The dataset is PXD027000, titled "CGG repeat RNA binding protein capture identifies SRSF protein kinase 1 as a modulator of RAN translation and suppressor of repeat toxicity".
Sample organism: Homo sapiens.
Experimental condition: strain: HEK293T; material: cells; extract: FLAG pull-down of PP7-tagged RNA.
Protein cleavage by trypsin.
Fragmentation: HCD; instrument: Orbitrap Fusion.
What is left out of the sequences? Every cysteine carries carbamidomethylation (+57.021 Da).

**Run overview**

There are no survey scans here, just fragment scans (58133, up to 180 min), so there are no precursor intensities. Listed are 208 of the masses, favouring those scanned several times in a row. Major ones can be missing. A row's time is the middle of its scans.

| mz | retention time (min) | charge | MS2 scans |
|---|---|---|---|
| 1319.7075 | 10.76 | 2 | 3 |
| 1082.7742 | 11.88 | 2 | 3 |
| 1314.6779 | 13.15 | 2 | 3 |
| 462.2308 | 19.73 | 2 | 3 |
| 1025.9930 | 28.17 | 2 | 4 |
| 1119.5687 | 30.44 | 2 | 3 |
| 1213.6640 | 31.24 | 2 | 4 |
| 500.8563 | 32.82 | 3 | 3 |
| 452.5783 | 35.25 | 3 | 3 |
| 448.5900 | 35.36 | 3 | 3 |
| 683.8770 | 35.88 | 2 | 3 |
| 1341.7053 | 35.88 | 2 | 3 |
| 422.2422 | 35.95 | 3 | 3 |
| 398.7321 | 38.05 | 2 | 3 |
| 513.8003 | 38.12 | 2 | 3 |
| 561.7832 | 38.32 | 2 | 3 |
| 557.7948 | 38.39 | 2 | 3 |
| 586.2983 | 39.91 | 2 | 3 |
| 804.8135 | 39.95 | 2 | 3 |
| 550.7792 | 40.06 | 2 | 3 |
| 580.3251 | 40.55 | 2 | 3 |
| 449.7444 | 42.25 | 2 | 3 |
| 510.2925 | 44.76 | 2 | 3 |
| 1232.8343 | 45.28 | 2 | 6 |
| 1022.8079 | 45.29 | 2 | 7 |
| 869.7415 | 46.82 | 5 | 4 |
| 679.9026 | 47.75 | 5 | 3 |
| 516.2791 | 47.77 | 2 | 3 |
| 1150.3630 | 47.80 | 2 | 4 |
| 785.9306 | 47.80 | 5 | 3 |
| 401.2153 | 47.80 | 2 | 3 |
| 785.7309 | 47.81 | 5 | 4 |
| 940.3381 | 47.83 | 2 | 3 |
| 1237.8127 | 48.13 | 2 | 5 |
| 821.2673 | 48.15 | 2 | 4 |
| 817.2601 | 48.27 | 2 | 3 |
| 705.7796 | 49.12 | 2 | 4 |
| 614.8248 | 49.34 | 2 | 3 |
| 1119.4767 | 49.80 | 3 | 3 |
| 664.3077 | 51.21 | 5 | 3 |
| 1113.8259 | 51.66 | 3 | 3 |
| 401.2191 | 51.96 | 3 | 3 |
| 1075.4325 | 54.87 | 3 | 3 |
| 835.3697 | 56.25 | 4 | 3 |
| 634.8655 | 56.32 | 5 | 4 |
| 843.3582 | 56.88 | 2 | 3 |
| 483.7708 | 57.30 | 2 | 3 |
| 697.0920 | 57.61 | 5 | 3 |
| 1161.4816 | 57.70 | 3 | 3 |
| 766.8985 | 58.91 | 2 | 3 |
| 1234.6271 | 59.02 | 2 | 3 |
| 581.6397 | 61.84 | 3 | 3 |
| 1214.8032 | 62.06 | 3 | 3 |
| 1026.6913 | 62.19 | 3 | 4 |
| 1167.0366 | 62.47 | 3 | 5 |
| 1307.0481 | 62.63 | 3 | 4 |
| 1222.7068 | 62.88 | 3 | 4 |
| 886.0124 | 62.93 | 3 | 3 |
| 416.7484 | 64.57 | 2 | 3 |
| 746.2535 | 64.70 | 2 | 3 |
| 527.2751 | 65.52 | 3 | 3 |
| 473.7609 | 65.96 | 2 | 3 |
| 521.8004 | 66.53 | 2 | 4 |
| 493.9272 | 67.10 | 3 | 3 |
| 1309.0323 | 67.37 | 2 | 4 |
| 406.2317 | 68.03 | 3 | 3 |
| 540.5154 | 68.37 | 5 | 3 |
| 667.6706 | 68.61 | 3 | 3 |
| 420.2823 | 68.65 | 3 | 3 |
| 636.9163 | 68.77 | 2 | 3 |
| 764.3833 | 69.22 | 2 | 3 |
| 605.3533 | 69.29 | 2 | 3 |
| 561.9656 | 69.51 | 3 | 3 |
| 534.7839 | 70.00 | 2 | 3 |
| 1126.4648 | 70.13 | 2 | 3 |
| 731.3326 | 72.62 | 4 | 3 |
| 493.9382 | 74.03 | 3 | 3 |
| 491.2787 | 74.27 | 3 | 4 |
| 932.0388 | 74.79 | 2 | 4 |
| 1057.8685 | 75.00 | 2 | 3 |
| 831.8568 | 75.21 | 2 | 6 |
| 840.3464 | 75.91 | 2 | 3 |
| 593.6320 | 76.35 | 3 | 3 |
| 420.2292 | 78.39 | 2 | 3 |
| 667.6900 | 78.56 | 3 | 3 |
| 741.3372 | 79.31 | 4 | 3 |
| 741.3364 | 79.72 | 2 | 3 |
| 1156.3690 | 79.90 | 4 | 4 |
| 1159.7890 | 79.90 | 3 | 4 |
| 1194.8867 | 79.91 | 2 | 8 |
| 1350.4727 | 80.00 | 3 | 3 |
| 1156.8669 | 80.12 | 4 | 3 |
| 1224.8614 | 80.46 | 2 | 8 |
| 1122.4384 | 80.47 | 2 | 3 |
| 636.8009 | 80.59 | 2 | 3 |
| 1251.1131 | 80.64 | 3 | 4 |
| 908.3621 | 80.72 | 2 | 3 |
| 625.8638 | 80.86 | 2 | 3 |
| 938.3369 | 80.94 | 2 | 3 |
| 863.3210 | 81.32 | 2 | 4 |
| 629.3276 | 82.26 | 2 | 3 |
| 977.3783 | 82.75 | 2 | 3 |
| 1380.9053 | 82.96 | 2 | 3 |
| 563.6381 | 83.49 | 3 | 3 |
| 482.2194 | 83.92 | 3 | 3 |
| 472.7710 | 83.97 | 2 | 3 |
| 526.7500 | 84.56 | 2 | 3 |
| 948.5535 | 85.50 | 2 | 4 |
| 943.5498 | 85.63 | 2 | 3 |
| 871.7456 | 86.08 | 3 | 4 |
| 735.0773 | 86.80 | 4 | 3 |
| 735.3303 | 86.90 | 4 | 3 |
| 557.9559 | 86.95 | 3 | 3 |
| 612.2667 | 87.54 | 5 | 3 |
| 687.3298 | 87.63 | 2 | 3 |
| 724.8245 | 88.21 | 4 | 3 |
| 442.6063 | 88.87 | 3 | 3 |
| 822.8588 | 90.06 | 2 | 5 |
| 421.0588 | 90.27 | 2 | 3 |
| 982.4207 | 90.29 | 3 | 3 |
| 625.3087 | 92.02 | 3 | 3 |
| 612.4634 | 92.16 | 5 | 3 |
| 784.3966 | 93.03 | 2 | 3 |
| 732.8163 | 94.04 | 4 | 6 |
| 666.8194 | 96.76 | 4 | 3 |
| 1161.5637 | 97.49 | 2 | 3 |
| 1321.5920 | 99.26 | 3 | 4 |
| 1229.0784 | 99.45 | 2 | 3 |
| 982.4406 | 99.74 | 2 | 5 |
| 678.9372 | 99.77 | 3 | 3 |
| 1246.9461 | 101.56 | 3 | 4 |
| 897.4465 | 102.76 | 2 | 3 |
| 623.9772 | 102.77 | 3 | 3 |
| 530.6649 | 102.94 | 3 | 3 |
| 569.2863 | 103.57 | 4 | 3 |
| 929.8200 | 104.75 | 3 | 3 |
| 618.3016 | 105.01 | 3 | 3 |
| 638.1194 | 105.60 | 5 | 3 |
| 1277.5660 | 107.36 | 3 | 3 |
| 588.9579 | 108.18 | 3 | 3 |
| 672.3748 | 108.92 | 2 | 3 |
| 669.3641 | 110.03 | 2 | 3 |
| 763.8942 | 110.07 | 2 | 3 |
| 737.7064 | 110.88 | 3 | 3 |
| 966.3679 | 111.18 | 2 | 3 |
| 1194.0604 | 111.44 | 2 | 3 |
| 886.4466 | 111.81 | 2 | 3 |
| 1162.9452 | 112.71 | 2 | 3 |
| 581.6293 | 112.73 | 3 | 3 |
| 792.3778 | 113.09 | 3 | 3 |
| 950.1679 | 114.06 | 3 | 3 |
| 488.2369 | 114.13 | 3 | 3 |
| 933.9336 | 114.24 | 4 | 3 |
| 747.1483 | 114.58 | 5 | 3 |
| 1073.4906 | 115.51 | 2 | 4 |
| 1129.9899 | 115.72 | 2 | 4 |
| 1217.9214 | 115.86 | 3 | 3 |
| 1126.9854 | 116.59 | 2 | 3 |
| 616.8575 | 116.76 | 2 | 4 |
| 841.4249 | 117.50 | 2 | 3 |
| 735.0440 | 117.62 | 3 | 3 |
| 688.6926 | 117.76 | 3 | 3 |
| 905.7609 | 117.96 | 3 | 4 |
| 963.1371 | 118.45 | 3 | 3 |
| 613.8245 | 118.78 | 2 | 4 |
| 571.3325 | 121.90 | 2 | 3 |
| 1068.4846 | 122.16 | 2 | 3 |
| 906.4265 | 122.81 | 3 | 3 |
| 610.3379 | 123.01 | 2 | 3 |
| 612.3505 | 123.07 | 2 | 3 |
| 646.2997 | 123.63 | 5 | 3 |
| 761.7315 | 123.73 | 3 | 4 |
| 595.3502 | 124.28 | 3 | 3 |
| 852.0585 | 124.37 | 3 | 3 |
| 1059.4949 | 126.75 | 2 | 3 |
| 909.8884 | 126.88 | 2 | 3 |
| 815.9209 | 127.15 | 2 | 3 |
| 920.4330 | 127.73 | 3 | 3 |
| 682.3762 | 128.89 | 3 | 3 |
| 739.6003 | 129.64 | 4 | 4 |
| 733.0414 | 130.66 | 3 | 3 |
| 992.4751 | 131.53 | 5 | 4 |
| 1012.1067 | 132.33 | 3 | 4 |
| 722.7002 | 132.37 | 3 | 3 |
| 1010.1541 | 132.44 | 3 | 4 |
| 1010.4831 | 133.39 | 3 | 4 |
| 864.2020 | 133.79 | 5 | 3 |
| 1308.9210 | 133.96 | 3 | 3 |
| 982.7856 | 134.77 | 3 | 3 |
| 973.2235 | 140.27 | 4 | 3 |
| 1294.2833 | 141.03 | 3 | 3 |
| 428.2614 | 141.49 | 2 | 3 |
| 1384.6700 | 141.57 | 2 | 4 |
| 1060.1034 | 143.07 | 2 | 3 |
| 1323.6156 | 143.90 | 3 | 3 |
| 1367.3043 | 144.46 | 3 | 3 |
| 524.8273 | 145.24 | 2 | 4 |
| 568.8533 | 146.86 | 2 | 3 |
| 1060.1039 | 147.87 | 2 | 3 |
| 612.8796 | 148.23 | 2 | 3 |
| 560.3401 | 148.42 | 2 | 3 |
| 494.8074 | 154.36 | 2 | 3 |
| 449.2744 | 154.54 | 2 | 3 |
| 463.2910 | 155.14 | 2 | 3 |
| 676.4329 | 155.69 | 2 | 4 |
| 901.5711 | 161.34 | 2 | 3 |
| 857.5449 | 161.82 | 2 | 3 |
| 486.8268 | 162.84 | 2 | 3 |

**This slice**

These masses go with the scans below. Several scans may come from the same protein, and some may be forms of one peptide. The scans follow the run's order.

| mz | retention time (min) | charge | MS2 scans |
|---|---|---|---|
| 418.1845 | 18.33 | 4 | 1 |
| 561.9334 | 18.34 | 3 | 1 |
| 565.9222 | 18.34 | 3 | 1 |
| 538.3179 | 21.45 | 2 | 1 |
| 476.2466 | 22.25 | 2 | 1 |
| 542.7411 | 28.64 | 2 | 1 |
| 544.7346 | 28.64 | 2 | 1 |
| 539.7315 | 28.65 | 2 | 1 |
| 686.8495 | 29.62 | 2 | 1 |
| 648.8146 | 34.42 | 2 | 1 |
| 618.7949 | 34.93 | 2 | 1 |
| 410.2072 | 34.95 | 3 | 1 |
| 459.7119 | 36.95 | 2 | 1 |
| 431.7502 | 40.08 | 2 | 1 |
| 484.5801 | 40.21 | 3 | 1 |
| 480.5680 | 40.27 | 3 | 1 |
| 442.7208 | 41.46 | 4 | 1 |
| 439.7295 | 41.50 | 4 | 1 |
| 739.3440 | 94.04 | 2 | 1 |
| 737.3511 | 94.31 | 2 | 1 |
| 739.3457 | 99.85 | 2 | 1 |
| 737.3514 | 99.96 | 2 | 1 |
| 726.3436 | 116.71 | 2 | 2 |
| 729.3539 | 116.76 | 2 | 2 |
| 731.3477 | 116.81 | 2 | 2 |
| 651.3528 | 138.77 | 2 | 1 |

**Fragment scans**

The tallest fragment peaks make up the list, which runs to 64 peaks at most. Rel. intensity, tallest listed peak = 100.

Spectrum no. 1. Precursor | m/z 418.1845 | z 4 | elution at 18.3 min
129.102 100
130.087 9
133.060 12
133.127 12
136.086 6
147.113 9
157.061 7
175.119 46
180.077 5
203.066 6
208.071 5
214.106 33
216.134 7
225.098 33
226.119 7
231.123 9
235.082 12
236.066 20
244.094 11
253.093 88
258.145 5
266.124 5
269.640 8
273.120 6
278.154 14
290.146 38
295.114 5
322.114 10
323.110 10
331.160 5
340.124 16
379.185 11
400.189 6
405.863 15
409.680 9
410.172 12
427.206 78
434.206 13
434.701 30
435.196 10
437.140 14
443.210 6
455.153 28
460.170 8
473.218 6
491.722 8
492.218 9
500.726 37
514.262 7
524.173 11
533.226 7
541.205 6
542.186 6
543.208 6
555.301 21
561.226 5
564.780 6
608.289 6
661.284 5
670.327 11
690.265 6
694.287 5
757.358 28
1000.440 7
Call: DHSDSKDQSDKHDR
Confidence: 99%
Marked peaks:
175.119: y1
290.146: y2
427.206: y3
214.106: y3^2
555.301: y4
278.154: y4^2
670.327: y5
757.358: y6
379.185: y6^2
443.210: y7^2
1000.440: y8
500.726: y8^2
608.289: y10^2
405.863: y10^3
473.218: y12^3
253.093: b2
340.124: b3
455.153: b4
542.186: b5
273.120: y2-17
269.640: y4-17^2
434.206: y7-18^2
434.701: y7-17^2
491.722: y8-18^2
235.082: b2-18
322.114: b3-18
437.140: b4-18
524.173: b5-18
225.098: a2
203.066: internal SD
216.134: internal SK
244.094: internal DQ
331.160: internal DSK

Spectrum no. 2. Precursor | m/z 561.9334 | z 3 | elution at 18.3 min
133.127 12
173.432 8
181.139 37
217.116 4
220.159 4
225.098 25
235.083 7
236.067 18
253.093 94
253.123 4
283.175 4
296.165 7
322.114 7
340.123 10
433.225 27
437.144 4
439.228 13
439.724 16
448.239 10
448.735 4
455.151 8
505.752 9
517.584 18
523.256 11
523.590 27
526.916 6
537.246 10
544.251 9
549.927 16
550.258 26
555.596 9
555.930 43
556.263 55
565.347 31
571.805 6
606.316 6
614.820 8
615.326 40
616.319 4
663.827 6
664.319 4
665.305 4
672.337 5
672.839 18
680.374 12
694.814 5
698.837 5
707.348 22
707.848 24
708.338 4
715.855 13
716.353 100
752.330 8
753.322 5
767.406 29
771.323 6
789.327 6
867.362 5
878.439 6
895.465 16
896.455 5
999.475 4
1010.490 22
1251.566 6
Against scan 1, this peptide measures about 14.07 Da heavier. Recurring here: that scan's b2, b3 and b4. Moved by the same mass, divided by the ion's charge: that scan's y10^2 to 615.326.
Call: DHSDSK(+4.03)DQSDK(+4.03)HDR(+6.02)
Confidence: 99%
Marked peaks:
181.139: y1
296.165: y2
433.225: y3
217.116: y3^2
565.347: y4
283.175: y4^2
680.374: y5
767.406: y6
895.465: y7
448.239: y7^2
1010.490: y8
505.752: y8^2
571.805: y9^2
615.326: y10^2
672.839: y11^2
716.353: y12^2
523.590: y13^3
253.093: b2
340.123: b3
455.151: b4
789.327: b7
1251.566: b11
694.814: b12^2
752.330: b13^2
878.439: y7-17
439.228: y7-18^2
439.724: y7-17^2
606.316: y10-18^2
663.827: y11-18^2
664.319: y11-17^2
707.348: y12-18^2
707.848: y12-17^2
235.083: b2-18
322.114: b3-18
437.144: b4-18
771.323: b7-18
225.098: a2
555.930: prec-18^3
556.263: prec-17^3
220.159: internal SK(+4.03)

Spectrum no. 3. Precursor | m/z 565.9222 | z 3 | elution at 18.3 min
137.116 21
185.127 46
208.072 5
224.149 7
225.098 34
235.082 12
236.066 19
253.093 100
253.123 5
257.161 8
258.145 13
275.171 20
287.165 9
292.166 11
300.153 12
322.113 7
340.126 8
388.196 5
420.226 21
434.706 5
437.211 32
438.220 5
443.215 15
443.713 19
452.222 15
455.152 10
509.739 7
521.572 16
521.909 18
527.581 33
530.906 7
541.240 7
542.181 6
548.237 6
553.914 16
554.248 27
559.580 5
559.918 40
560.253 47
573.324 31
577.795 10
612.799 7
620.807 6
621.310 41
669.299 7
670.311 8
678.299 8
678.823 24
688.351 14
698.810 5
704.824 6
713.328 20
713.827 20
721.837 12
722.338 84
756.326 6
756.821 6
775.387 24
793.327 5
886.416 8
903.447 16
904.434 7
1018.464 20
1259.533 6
Relative to scan 1, the neutral mass is about 26.04 Da heavier. Shared peaks include that scan's b2, b3, b4 and b5. Shifted by that mass, divided by the ion's charge: that scan's y10^2 to 621.310.
Call: DHSDSK(+8.01)DQSDK(+8.01)HDR(+10.01)
Confidence: 99%
Marked peaks:
185.127: y1
300.153: y2
437.211: y3
573.324: y4
287.165: y4^2
688.351: y5
775.387: y6
388.196: y6^2
903.447: y7
452.222: y7^2
1018.464: y8
509.739: y8^2
577.795: y9^2
621.310: y10^2
678.823: y11^2
722.338: y12^2
527.581: y13^3
253.093: b2
340.126: b3
455.152: b4
542.181: b5
678.299: b6
793.327: b7
1259.533: b11
698.810: b12^2
756.326: b13^2
886.416: y7-17
443.215: y7-18^2
443.713: y7-17^2
612.799: y10-17^2
670.311: y11-17^2
713.328: y12-18^2
713.827: y12-17^2
235.082: b2-18
322.113: b3-18
225.098: a2
559.918: prec-18^3
560.253: prec-17^3
224.149: internal SK(+8.01)
756.821: b13^2 M+1

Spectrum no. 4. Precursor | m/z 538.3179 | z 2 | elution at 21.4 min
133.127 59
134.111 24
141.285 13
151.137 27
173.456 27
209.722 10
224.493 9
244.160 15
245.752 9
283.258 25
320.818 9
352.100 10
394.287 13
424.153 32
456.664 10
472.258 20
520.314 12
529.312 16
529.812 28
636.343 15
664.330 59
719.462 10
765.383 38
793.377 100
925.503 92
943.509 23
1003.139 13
Call: SR(+6.02)GEVEEK(+4.03)K(+4.03)
Confidence: 55%
Marked peaks:
151.137: y1
283.258: y2
664.330: b6
793.377: b7
925.503: b8
133.127: y1-18
134.111: y1-17
394.287: y3-18
636.343: a6
765.383: a7
529.312: prec-18^2
529.812: prec-17^2

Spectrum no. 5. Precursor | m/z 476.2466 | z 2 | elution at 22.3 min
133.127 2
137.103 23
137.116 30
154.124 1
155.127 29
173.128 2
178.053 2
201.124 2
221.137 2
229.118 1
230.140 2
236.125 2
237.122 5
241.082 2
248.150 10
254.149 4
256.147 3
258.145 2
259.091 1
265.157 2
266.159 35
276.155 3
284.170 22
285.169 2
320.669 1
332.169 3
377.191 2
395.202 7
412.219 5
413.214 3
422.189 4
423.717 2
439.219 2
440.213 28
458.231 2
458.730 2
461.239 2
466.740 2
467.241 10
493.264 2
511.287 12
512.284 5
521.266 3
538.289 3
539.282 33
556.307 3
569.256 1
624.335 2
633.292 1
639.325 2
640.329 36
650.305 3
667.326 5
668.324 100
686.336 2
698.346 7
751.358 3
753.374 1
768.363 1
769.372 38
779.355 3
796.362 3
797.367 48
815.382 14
Call: SR(+10.01)GEVEEK(+8.01)
Confidence: 99%
Marked peaks:
155.127: y1
284.170: y2
413.214: y3
512.284: y4
698.346: y6
254.149: b2
440.213: b4
539.282: b5
668.324: b6
797.367: b7
137.116: y1-18
266.159: y2-18
395.202: y3-18
237.122: b2-17
521.266: b5-18
779.355: b7-18
412.219: a4
511.287: a5
640.329: a6
769.372: a7
467.241: prec-18^2
201.124: internal EV-28
229.118: internal EV
241.082: internal EE-18
259.091: internal EE

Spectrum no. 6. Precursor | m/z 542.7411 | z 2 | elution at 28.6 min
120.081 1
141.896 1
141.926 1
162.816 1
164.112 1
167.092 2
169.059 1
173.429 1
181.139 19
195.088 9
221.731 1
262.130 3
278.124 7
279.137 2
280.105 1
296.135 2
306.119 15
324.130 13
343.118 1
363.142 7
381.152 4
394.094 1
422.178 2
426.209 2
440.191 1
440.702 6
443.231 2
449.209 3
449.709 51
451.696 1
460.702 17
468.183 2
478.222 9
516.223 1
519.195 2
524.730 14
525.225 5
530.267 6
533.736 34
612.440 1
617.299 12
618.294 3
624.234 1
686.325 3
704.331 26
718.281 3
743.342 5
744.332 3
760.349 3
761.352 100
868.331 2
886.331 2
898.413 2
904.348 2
Call: EGHGSSSFDR(+6.02)
Confidence: 99%
Marked peaks:
181.139: y1
443.231: y3
530.267: y4
617.299: y5
704.331: y6
761.352: y7
898.413: y8
449.709: y8^2
478.222: y9^2
324.130: b3
381.152: b4
468.183: b5
904.348: b9
164.112: y1-17
279.137: y2-17
426.209: y3-17
686.325: y6-18
743.342: y7-18
744.332: y7-17
440.702: y8-18^2
169.059: b2-18
306.119: b3-18
363.142: b4-18
624.234: b7-18
886.331: b9-18
296.135: a3
440.191: a5
533.736: prec-18^2
167.092: internal GH-28
195.088: internal GH
120.081: Imm-F

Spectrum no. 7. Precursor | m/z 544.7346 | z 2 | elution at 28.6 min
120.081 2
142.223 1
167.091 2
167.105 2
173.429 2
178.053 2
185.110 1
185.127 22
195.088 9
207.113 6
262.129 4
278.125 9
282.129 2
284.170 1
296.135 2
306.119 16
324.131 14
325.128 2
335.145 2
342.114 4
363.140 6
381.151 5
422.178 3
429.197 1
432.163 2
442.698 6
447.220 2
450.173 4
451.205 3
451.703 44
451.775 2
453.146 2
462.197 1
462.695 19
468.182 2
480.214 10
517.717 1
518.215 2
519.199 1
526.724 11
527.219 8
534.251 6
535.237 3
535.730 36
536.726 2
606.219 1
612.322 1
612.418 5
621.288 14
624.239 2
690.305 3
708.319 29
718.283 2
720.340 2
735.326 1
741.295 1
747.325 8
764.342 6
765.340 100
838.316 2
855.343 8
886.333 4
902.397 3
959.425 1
Against scan 6, this peptide measures about 3.99 Da heavier. The peaks in common include scan 6's b3, b4 and b5. Moved by the same mass: that scan's y1 to 185.127, y3 to 447.220, y4 to 534.251, y5 to 621.288, y6 to 708.319.
Call: EGHGSSSFDR(+10.01)
Confidence: 99%
Marked peaks:
185.127: y1
447.220: y3
534.251: y4
621.288: y5
708.319: y6
765.340: y7
902.397: y8
451.703: y8^2
959.425: y9
480.214: y9^2
324.131: b3
381.151: b4
468.182: b5
690.305: y6-18
747.325: y7-18
442.698: y8-18^2
306.119: b3-18
363.140: b4-18
450.173: b5-18
624.239: b7-18
886.333: b9-18
296.135: a3
535.730: prec-18^2
167.091: internal GH-28
195.088: internal GH
120.081: Imm-F

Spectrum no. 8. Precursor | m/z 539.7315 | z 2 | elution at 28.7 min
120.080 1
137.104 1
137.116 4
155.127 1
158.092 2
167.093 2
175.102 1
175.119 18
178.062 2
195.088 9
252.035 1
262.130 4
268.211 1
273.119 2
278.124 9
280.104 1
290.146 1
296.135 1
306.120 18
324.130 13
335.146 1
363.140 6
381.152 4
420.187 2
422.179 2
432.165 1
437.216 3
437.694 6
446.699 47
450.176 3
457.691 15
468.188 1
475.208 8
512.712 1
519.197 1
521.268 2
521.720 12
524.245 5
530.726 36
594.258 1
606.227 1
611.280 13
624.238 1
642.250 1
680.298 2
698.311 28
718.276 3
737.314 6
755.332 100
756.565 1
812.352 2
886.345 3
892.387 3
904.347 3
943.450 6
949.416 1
Against scan 6, this peptide measures about 6.02 Da lighter. The peaks in common include scan 6's b3, b4, b5 and b9. Shifted by that mass: that scan's y1 to 175.119, y3 to 437.216, y4 to 524.245, y5 to 611.280, y6 to 698.311.
Call: EGHGSSSFDR
Confidence: 99%
Marked peaks:
175.119: y1
290.146: y2
437.216: y3
524.245: y4
611.280: y5
698.311: y6
755.332: y7
892.387: y8
446.699: y8^2
949.416: y9
475.208: y9^2
324.130: b3
381.152: b4
468.188: b5
642.250: b7
904.347: b9
158.092: y1-17
273.119: y2-17
420.187: y3-17
594.258: y5-17
680.298: y6-18
737.314: y7-18
437.694: y8-18^2
306.120: b3-18
363.140: b4-18
450.176: b5-18
624.238: b7-18
886.345: b9-18
296.135: a3
530.726: prec-18^2
167.093: internal GH-28
195.088: internal GH
120.080: Imm-F

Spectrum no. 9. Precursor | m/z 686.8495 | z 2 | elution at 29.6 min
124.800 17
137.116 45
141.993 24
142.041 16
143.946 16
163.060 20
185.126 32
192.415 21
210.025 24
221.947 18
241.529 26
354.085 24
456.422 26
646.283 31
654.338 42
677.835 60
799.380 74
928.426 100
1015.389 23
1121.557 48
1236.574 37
Call: K(+8.01)DGK(+8.01)EGAEEIDR(+10.01)
Confidence: 90%
Marked peaks:
185.126: y1
799.380: y7
928.426: y8
1121.557: y10
1236.574: y11
677.835: prec-18^2

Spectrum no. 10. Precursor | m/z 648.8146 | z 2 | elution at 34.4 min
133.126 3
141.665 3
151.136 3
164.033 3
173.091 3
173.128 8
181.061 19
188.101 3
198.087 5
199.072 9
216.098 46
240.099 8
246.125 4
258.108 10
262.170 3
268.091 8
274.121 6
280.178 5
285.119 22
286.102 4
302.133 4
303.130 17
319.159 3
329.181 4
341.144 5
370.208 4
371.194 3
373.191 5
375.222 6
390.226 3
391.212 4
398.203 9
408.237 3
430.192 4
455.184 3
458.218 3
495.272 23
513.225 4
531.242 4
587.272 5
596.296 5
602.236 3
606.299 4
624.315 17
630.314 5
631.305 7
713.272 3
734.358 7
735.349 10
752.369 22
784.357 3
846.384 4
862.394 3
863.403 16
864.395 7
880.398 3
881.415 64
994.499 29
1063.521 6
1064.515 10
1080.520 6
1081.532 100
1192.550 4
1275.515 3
Call: SQSIEQESQEK(+4.03)
Confidence: 99%
Marked peaks:
151.136: y1
280.178: y2
408.237: y3
495.272: y4
624.315: y5
752.369: y6
881.415: y7
994.499: y8
1081.532: y9
216.098: b2
303.130: b3
133.126: y1-18
262.170: y2-18
390.226: y3-18
391.212: y3-17
606.299: y5-18
734.358: y6-18
735.349: y6-17
863.403: y7-18
864.395: y7-17
1063.521: y9-18
1064.515: y9-17
1192.550: y10-17
596.296: y10-18^2
198.087: b2-18
199.072: b2-17
285.119: b3-18
286.102: b3-17
398.203: b4-18
784.357: b7-18
188.101: a2
240.099: internal EQ-18
258.108: internal EQ
329.181: internal QSI
371.194: internal IEQ

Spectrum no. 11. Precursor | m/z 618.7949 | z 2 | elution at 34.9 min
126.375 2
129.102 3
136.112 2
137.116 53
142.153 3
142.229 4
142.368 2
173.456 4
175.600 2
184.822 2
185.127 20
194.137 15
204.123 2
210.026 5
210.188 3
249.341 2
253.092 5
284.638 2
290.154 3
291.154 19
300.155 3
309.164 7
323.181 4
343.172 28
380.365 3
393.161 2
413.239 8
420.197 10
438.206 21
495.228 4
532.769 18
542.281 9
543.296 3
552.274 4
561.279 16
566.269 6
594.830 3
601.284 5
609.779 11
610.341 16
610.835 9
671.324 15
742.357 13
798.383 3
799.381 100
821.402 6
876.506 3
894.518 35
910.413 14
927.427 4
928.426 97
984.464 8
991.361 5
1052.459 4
Against scan 9, the neutral mass is about 136.11 Da lighter. The peaks in common include scan 9's y1, y7 and y8.
Call: DGK(+8.01)EGAEEIDR(+10.01)
Confidence: 99%
Marked peaks:
185.127: y1
300.155: y2
413.239: y3
542.281: y4
671.324: y5
742.357: y6
799.381: y7
928.426: y8
532.769: y9^2
561.279: y10^2
309.164: b3
438.206: b4
495.228: b5
566.269: b6
1052.459: b10
910.413: y8-18
552.274: y10-18^2
291.154: b3-18
420.197: b4-18
194.137: internal GK(+8.01)
323.181: internal GK(+8.01)E

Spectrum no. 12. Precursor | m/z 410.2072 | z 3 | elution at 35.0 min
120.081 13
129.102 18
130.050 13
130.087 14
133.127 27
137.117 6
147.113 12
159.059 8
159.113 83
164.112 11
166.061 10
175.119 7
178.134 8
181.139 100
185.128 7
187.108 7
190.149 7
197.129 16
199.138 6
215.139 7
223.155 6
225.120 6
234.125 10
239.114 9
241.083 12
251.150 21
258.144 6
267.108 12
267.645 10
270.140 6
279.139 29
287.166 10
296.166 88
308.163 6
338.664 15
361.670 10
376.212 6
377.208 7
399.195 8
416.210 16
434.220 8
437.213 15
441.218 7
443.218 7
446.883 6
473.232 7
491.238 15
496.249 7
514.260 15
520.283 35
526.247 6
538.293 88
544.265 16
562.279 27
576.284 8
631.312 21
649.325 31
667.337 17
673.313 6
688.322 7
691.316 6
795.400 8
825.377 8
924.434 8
Call: DGK(+4.03)EGAEEIDR(+6.02)
Confidence: 99%
Marked peaks:
181.139: y1
296.166: y2
538.293: y4
667.337: y5
795.400: y7
924.434: y8
434.220: b4
491.238: b5
562.279: b6
691.316: b7
164.112: y1-17
279.139: y2-17
520.283: y4-18
649.325: y5-18
287.166: b3-18
416.210: b4-18
473.232: b5-18
544.265: b6-18
673.313: b7-18
190.149: internal GK(+4.03)
376.212: internal GK(+4.03)EG

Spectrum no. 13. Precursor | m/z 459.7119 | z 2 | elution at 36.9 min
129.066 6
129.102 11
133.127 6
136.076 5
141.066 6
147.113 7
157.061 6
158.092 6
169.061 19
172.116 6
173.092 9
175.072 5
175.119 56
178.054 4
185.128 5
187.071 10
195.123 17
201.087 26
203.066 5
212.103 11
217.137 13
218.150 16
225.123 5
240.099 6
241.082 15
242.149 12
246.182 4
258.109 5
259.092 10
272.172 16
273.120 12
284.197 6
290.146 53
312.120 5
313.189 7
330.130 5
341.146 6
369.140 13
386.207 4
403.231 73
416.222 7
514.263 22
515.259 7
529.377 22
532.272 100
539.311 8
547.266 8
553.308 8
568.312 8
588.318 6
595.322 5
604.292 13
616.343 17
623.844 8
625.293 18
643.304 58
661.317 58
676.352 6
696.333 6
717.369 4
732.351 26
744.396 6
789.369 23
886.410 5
Call: EGAEEIDR
Confidence: 99%
Marked peaks:
175.119: y1
290.146: y2
403.231: y3
532.272: y4
661.317: y5
732.351: y6
789.369: y7
187.071: b2
258.109: b3
158.092: y1-17
273.120: y2-17
386.207: y3-17
514.263: y4-18
643.304: y5-18
169.061: b2-18
240.099: b3-18
369.140: b4-18
129.066: internal GA
173.092: internal AE-28
201.087: internal AE
241.082: internal EE-18
259.092: internal EE
312.120: internal AEE-18
330.130: internal AEE

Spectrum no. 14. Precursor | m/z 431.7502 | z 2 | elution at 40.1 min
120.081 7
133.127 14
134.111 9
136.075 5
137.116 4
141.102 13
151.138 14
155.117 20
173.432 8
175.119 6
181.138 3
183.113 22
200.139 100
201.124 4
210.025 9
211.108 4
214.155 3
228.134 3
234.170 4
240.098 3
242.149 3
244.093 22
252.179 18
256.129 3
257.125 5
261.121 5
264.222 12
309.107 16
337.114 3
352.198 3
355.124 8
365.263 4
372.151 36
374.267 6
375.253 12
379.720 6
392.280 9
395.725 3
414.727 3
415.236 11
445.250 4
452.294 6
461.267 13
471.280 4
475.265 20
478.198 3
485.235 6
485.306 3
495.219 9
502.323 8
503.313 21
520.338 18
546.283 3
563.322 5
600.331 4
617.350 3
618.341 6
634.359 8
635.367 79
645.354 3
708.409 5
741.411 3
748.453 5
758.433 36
Call: NIDQQIK(+4.03)
Confidence: 99%
Marked peaks:
151.138: y1
264.222: y2
392.280: y3
520.338: y4
635.367: y5
748.453: y6
228.134: b2
133.127: y1-18
134.111: y1-17
375.253: y3-17
503.313: y4-17
617.350: y5-18
618.341: y5-17
211.108: b2-17
200.139: a2
214.155: internal QI-28
242.149: internal QI
244.093: internal DQ
257.125: internal QQ
372.151: internal DQQ
485.235: internal IDQQ

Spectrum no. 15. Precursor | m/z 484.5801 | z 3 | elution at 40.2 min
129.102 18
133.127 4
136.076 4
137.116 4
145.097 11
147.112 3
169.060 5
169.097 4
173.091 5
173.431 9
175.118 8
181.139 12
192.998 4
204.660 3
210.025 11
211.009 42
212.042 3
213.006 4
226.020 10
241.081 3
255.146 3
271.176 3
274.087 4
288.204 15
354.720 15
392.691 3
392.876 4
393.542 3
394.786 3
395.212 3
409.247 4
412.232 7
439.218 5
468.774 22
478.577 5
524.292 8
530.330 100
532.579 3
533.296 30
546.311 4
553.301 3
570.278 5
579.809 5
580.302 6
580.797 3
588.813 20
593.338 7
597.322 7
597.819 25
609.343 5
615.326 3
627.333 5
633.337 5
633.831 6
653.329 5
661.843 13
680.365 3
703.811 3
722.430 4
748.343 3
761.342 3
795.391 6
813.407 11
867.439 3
Call: EGAEEIDR(+6.02)HVER(+6.02)
Confidence: 99%
Marked peaks:
181.139: y1
409.247: y3
546.311: y4
354.720: y5^2
412.232: y6^2
468.774: y7^2
533.296: y8^2
597.819: y9^2
633.337: y10^2
661.843: y11^2
524.292: y8-18^2
588.813: y9-18^2
653.329: y11-17^2
169.060: b2-18
478.577: prec-18^3

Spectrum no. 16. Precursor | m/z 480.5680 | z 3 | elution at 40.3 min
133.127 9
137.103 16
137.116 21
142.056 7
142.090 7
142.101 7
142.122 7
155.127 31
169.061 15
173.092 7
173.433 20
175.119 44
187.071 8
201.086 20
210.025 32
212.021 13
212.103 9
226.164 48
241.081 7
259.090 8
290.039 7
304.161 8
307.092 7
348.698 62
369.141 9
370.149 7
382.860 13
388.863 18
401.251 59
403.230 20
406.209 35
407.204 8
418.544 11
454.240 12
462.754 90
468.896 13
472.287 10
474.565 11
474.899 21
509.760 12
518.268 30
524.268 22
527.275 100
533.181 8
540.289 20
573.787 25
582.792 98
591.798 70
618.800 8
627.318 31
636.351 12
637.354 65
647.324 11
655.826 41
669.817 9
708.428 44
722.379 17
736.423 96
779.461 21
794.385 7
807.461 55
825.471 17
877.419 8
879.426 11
Relative to scan 15, this peptide measures about 12.04 Da lighter. Shifted by that mass, divided by the ion's charge: scan 15's y5^2 to 348.698, y6^2 to 406.209, y7^2 to 462.754, y8^2 to 527.275, y9^2 to 591.798.
Call: EGAEEIDRHVER
Confidence: 99%
Marked peaks:
175.119: y1
304.161: y2
403.230: y3
540.289: y4
348.698: y5^2
406.209: y6^2
462.754: y7^2
527.275: y8^2
591.798: y9^2
627.318: y10^2
418.544: y10^3
655.826: y11^2
187.071: b2
794.385: y6-17
454.240: y7-17^2
518.268: y8-18^2
582.792: y9-18^2
618.800: y10-17^2
169.061: b2-18
369.141: b4-18
474.565: prec-18^3
173.092: internal AE-28
201.086: internal AE
241.081: internal EE-18
259.090: internal EE

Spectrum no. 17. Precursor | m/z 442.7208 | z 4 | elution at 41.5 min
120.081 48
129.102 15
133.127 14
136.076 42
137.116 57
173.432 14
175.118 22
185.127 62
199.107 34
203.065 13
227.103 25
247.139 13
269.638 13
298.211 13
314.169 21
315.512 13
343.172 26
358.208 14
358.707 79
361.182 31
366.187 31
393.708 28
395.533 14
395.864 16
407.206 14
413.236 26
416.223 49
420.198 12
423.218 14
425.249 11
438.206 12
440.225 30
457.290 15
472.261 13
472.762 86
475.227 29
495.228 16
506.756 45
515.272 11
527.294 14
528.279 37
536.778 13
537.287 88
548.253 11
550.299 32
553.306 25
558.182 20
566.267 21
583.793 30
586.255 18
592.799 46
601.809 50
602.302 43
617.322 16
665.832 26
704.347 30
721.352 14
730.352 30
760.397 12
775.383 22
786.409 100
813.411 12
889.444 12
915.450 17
Compared with scan 11, this peptide measures about 531.28 Da heavier. Recurring here: that scan's b4, b5, b6 and y1.
Call: DGK(+8.01)EGAEEIDR(+10.01)HVER(+10.01)
Confidence: 99%
Marked peaks:
185.127: y1
314.169: y2
413.236: y3
550.299: y4
358.707: y5^2
416.223: y6^2
472.762: y7^2
315.512: y7^3
537.287: y8^2
601.809: y9^2
665.832: y11^2
730.352: y12^2
438.206: b4
495.228: b5
566.267: b6
813.411: y6-18
528.279: y8-18^2
592.799: y9-18^2
721.352: y12-18^2
420.198: b4-18
548.253: b6-18

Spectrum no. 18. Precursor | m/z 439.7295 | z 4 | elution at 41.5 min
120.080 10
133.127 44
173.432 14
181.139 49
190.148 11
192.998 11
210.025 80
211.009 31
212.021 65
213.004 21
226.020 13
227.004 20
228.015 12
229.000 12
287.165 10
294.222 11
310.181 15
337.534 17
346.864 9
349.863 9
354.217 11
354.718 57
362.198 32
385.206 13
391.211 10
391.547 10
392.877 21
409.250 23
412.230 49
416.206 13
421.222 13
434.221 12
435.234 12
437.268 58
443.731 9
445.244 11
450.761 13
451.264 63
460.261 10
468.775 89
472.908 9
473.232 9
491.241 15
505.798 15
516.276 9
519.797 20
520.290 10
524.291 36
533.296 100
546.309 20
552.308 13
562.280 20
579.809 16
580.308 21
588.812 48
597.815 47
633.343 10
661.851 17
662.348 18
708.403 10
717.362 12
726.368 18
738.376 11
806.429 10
Against scan 12, this peptide measures about 527.29 Da heavier. Shared peaks include scan 12's b4, b5, b6 and y1.
Call: DGK(+4.03)EGAEEIDR(+6.02)HVER(+6.02)
Confidence: 99%
Marked peaks:
181.139: y1
310.181: y2
409.250: y3
546.309: y4
354.718: y5^2
412.230: y6^2
468.775: y7^2
533.296: y8^2
597.815: y9^2
633.343: y10^2
661.851: y11^2
726.368: y12^2
434.221: b4
491.241: b5
562.280: b6
806.429: y6-17
460.261: y7-17^2
524.291: y8-18^2
588.812: y9-18^2
717.362: y12-18^2
287.165: b3-18
416.206: b4-18
473.232: b5-18
190.148: internal GK(+4.03)
662.348: y11^2 M+1

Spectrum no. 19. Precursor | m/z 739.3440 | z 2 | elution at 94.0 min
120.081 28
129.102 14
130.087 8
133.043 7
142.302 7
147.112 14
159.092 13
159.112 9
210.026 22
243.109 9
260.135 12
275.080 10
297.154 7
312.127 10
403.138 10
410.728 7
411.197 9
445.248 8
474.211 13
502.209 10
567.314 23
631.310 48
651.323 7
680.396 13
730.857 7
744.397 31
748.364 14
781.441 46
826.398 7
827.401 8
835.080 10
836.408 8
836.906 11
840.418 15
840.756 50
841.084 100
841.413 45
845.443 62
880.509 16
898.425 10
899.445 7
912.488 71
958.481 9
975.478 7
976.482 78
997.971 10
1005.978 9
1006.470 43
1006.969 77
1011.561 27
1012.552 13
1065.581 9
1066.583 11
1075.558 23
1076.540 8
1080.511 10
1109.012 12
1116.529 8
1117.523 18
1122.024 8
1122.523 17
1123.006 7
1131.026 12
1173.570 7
Call: AGGGCVMTIGEM(+15.99)LR(+10.01)
Confidence: 99%
Marked peaks:
445.248: y3
631.310: y5
744.397: y6
845.443: y7
976.482: y8
1075.558: y9
243.109: b4
403.138: b5
502.209: b6
567.314: y5-64
680.396: y6-64
781.441: y7-64
912.488: y8-64
958.481: y8-18
474.211: a6
275.080: internal GGC
133.043: Imm-C(cam)

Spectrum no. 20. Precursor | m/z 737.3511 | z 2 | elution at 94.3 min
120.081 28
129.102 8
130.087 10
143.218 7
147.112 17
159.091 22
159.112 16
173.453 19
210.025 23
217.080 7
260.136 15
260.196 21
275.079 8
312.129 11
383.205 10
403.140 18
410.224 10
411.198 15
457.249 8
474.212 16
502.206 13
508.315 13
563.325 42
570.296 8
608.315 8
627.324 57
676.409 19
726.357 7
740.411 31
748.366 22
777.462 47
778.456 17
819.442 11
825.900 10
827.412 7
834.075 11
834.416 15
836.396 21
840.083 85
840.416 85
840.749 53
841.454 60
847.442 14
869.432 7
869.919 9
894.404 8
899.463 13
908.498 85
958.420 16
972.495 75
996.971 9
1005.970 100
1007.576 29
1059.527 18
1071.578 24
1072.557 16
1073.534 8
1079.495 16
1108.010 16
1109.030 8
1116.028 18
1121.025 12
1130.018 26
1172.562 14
Against scan 19, the neutral mass is about 3.99 Da lighter. The peaks in common include scan 19's b5 and b6. Moved by the same mass: scan 19's y5 to 627.324, y6 to 740.411, y7 to 841.454, y8 to 972.495, y9 to 1071.578.
Call: AGGGCVMTIGEM(+15.99)LR(+6.02)
Confidence: 90%
Marked peaks:
570.296: y4
627.324: y5
740.411: y6
841.454: y7
972.495: y8
1071.578: y9
403.140: b5
502.206: b6
563.325: y5-64
676.409: y6-64
908.498: y8-64
474.212: a6

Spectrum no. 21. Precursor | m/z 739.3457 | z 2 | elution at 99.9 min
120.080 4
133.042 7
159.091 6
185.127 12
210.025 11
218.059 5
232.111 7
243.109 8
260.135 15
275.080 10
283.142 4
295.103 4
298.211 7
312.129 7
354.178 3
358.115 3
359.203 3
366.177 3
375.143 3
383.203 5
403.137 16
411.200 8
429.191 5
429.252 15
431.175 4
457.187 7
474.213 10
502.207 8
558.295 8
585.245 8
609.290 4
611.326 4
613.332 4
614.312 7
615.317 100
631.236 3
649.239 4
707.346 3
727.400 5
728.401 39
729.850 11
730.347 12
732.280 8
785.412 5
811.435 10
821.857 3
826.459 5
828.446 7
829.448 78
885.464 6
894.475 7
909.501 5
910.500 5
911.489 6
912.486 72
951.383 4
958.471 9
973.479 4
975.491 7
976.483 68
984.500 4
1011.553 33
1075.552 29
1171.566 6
Same precursor as scan 19, but 6 min later. A modification may sit on another residue here, which would move the fragments between the two sites. Recurring here: that scan's b4, b5, b6, y8 and y9.
Call: AGGGCVM(+15.99)TIGEMLR(+10.01)
Confidence: 99%
Marked peaks:
185.127: y1
298.211: y2
429.252: y3
558.295: y4
615.317: y5
728.401: y6
829.448: y7
976.483: y8
1075.552: y9
243.109: b4
403.137: b5
502.207: b6
649.239: b7
811.435: y7-18
912.486: y8-64
958.471: y8-18
1011.553: y9-64
609.290: y10-18^2
585.245: b7-64
631.236: b7-18
732.280: b8-18
375.143: a5
474.213: a6
707.346: prec-64^2
730.347: prec-18^2
218.059: internal GC
275.080: internal GGC
133.042: Imm-C(cam)

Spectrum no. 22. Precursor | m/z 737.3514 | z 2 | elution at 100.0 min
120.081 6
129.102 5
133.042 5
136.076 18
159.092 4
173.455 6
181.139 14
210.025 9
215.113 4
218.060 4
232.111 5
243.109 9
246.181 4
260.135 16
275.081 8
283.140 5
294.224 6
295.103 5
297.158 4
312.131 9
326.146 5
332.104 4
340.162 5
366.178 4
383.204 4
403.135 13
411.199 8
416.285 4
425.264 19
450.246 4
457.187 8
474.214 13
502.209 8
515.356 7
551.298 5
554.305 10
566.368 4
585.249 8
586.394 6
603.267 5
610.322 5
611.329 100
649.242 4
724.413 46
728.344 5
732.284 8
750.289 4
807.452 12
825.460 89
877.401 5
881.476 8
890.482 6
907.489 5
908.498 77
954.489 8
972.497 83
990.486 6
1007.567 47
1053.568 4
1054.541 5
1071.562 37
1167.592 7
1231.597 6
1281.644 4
Same precursor as scan 20, but 6 min later. A modification may sit on another residue here, which would move the fragments between the two sites. The peaks in common include scan 20's b5, b6, y8 and y9.
Call: AGGGCVM(+15.99)TIGEMLR(+6.02)
Confidence: 99%
Marked peaks:
181.139: y1
294.224: y2
425.264: y3
554.305: y4
611.329: y5
724.413: y6
825.460: y7
972.497: y8
1071.562: y9
1231.597: y10
243.109: b4
403.135: b5
502.209: b6
649.242: b7
750.289: b8
807.452: y7-18
908.498: y8-64
954.489: y8-18
1007.567: y9-64
1054.541: y9-17
1167.592: y10-64
1281.644: y12-64
585.249: b7-64
732.284: b8-18
215.113: a4
474.214: a6
728.344: prec-18^2
218.060: internal GC
275.081: internal GGC
332.104: internal GGGC
133.042: Imm-C(cam)

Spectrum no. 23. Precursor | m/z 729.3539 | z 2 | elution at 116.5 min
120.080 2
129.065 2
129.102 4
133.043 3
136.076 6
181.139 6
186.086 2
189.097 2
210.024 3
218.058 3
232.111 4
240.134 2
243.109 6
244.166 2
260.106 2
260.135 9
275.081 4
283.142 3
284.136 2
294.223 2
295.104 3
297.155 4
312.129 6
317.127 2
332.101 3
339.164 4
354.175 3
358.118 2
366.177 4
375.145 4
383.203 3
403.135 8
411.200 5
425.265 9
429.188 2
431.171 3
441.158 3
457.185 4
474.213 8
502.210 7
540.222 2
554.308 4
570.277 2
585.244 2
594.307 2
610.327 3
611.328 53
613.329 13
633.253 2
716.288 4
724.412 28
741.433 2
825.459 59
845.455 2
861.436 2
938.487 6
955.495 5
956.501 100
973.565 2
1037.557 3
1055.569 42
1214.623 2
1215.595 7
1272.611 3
Compared with scan 20, the neutral mass is about 15.99 Da lighter. Shared peaks include scan 20's b5 and b6. Moved by the same mass: scan 20's y4 to 554.308, y5 to 611.328, y6 to 724.412, y7 to 825.459, y8 to 956.501.
Call: AGGGCVMTIGEMLR(+6.02)
Confidence: 99%
Marked peaks:
181.139: y1
294.223: y2
425.265: y3
554.308: y4
611.328: y5
724.412: y6
825.459: y7
956.501: y8
1055.569: y9
1215.595: y10
1272.611: y11
129.065: b2
186.086: b3
243.109: b4
403.135: b5
502.210: b6
633.253: b7
594.307: y5-17
938.487: y8-18
1037.557: y9-18
716.288: b8-18
375.145: a5
474.213: a6
218.058: internal GC
232.111: internal CV-28
260.106: internal CV
275.081: internal GGC
317.127: internal GCV
332.101: internal GGGC
133.043: Imm-C(cam)

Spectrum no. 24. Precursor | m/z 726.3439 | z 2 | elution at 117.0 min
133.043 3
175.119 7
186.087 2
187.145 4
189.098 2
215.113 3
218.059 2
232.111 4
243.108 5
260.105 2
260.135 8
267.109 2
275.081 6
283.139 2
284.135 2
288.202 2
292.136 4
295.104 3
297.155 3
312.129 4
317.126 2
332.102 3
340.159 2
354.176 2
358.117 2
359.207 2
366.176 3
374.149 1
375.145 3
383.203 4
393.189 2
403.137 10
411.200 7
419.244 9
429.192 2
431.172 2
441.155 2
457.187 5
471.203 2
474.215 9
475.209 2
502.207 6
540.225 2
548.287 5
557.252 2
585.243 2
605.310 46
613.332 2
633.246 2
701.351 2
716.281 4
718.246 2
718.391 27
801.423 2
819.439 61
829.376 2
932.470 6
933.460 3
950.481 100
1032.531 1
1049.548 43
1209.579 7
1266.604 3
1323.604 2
Against scan 23, this peptide measures about 6.02 Da lighter. Shared peaks include that scan's b3, b4, b5, b6 and b7. Shifted by that mass: scan 23's y1 to 175.119, y2 to 288.202, y3 to 419.244, y4 to 548.287, y5 to 605.310.
Call: AGGGCVMTIGEMLR
Confidence: 99%
Marked peaks:
175.119: y1
288.202: y2
419.244: y3
548.287: y4
605.310: y5
718.391: y6
819.439: y7
950.481: y8
1049.548: y9
1209.579: y10
1266.604: y11
186.087: b3
243.108: b4
403.137: b5
502.207: b6
633.246: b7
801.423: y7-18
932.470: y8-18
933.460: y8-17
1032.531: y9-17
716.281: b8-18
829.376: b9-18
215.113: a4
375.145: a5
474.215: a6
218.059: internal GC
232.111: internal CV-28
260.105: internal CV
275.081: internal GGC
317.126: internal GCV
332.102: internal GGGC
374.149: internal GGCV
133.043: Imm-C(cam)

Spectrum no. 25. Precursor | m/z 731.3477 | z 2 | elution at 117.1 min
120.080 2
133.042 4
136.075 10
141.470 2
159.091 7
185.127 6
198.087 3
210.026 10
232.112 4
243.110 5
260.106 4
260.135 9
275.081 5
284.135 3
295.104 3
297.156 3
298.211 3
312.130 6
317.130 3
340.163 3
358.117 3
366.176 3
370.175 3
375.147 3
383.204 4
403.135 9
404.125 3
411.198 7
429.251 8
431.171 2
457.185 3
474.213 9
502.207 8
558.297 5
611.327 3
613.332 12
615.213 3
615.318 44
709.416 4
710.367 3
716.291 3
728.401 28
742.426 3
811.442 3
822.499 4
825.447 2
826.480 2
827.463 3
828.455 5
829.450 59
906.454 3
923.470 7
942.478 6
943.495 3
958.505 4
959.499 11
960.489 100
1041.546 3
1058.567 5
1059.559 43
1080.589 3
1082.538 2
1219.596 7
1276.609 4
Compared with scan 24, the neutral mass is about 10.01 Da heavier. Recurring here: scan 24's b4, b5 and b6. Shifted by that mass: scan 24's y1 to 185.127, y2 to 298.211, y3 to 429.251, y4 to 558.297, y5 to 615.318.
Call: AGGGCVMTIGEMLR(+10.01)
Confidence: 99%
Marked peaks:
185.127: y1
298.211: y2
429.251: y3
558.297: y4
615.318: y5
728.401: y6
829.450: y7
960.489: y8
1059.559: y9
1219.596: y10
1276.609: y11
243.110: b4
403.135: b5
502.207: b6
811.442: y7-18
942.478: y8-18
1041.546: y9-18
716.291: b8-18
375.147: a5
474.213: a6
232.112: internal CV-28
260.106: internal CV
275.081: internal GGC
317.130: internal GCV
133.042: Imm-C(cam)

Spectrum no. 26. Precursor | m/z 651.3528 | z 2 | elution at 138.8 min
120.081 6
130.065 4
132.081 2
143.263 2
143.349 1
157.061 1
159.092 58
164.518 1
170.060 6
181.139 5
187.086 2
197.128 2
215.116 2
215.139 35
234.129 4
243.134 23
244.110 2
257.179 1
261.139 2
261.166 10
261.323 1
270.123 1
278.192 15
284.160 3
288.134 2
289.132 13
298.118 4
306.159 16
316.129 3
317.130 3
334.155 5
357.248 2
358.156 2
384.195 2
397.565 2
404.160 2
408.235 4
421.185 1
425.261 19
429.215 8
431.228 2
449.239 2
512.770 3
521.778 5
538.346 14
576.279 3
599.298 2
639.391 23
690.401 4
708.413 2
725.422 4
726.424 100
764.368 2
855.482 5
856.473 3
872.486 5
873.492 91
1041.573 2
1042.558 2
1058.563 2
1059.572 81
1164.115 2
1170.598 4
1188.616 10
Call: LEWFSTLFPR(+6.02)
Confidence: 99%
Marked peaks:
181.139: y1
278.192: y2
425.261: y3
538.346: y4
639.391: y5
726.424: y6
873.492: y7
1059.572: y8
1188.616: y9
243.134: b2
429.215: b3
576.279: b4
764.368: b6
261.166: y2-17
408.235: y3-17
708.413: y6-18
855.482: y7-18
856.473: y7-17
521.778: y8-17^2
1170.598: y9-18
215.139: a2
288.134: internal EW-28
298.118: internal EW-18
306.159: internal WF-28
316.129: internal EW
334.155: internal WF
421.185: internal WFS
449.239: internal FSTL
120.081: Imm-F
159.092: Imm-W

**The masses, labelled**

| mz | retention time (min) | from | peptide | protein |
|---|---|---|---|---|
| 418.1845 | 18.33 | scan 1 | DHSDSKDQSDKHDR | PRPF38B |
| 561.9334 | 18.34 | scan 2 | DHSDSK(+4.03)DQSDK(+4.03)HDR(+6.02) | PRPF38B |
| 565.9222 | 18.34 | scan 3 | DHSDSK(+8.01)DQSDK(+8.01)HDR(+10.01) | PRPF38B |
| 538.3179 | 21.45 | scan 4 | SR(+6.02)GEVEEK(+4.03)K(+4.03) (uncertain) | PRPF38B, if the peptide is right |
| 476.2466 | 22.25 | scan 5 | SR(+10.01)GEVEEK(+8.01) | PRPF38B |
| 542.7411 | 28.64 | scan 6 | EGHGSSSFDR(+6.02) | PRPF38B |
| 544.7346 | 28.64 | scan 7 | EGHGSSSFDR(+10.01) | PRPF38B |
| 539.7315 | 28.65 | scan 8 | EGHGSSSFDR | PRPF38B |
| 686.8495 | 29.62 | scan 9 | K(+8.01)DGK(+8.01)EGAEEIDR(+10.01) | PRPF38B |
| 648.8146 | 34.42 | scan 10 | SQSIEQESQEK(+4.03) | PRPF38B |
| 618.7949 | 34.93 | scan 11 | DGK(+8.01)EGAEEIDR(+10.01) | PRPF38B |
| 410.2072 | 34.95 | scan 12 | DGK(+4.03)EGAEEIDR(+6.02) | PRPF38B |
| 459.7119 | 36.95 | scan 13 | EGAEEIDR | PRPF38B |
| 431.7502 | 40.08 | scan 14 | NIDQQIK(+4.03) | PRPF38B |
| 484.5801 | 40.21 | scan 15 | EGAEEIDR(+6.02)HVER(+6.02) | PRPF38B |
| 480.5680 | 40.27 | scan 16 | EGAEEIDRHVER | PRPF38B |
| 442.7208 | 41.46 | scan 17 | DGK(+8.01)EGAEEIDR(+10.01)HVER(+10.01) | PRPF38B |
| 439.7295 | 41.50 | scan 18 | DGK(+4.03)EGAEEIDR(+6.02)HVER(+6.02) | PRPF38B |
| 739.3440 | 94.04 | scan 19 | AGGGCVMTIGEM(+15.99)LR(+10.01) | PRPF38B |
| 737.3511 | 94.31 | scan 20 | AGGGCVMTIGEM(+15.99)LR(+6.02) | PRPF38B |
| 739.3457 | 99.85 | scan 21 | AGGGCVM(+15.99)TIGEMLR(+10.01) | PRPF38B |
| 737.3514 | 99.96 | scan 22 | AGGGCVM(+15.99)TIGEMLR(+6.02) | PRPF38B |
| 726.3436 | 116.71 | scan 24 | AGGGCVMTIGEMLR | PRPF38B |
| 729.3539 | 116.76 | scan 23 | AGGGCVMTIGEMLR(+6.02) | PRPF38B |
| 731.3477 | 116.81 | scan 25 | AGGGCVMTIGEMLR(+10.01) | PRPF38B |
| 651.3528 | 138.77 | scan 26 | LEWFSTLFPR(+6.02) | PRPF38B |

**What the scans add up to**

- Scans 1, 2, 3, 5, 6, 7, 8, 9, 10, 11, 12, 13, 14, 15, 16, 17, 18, 19, 20, 21, 22, 23, 24, 25 and 26: 12 peptides of Pre-mRNA-splicing factor 38B (PRPF38B, Q5VTL8). These scans cover residues 192-205, 211-220, 228-234, 242-257, 284-293, 394-401, 511-524 and 527-537 of its 546 residues. Scan 4 may belong here too.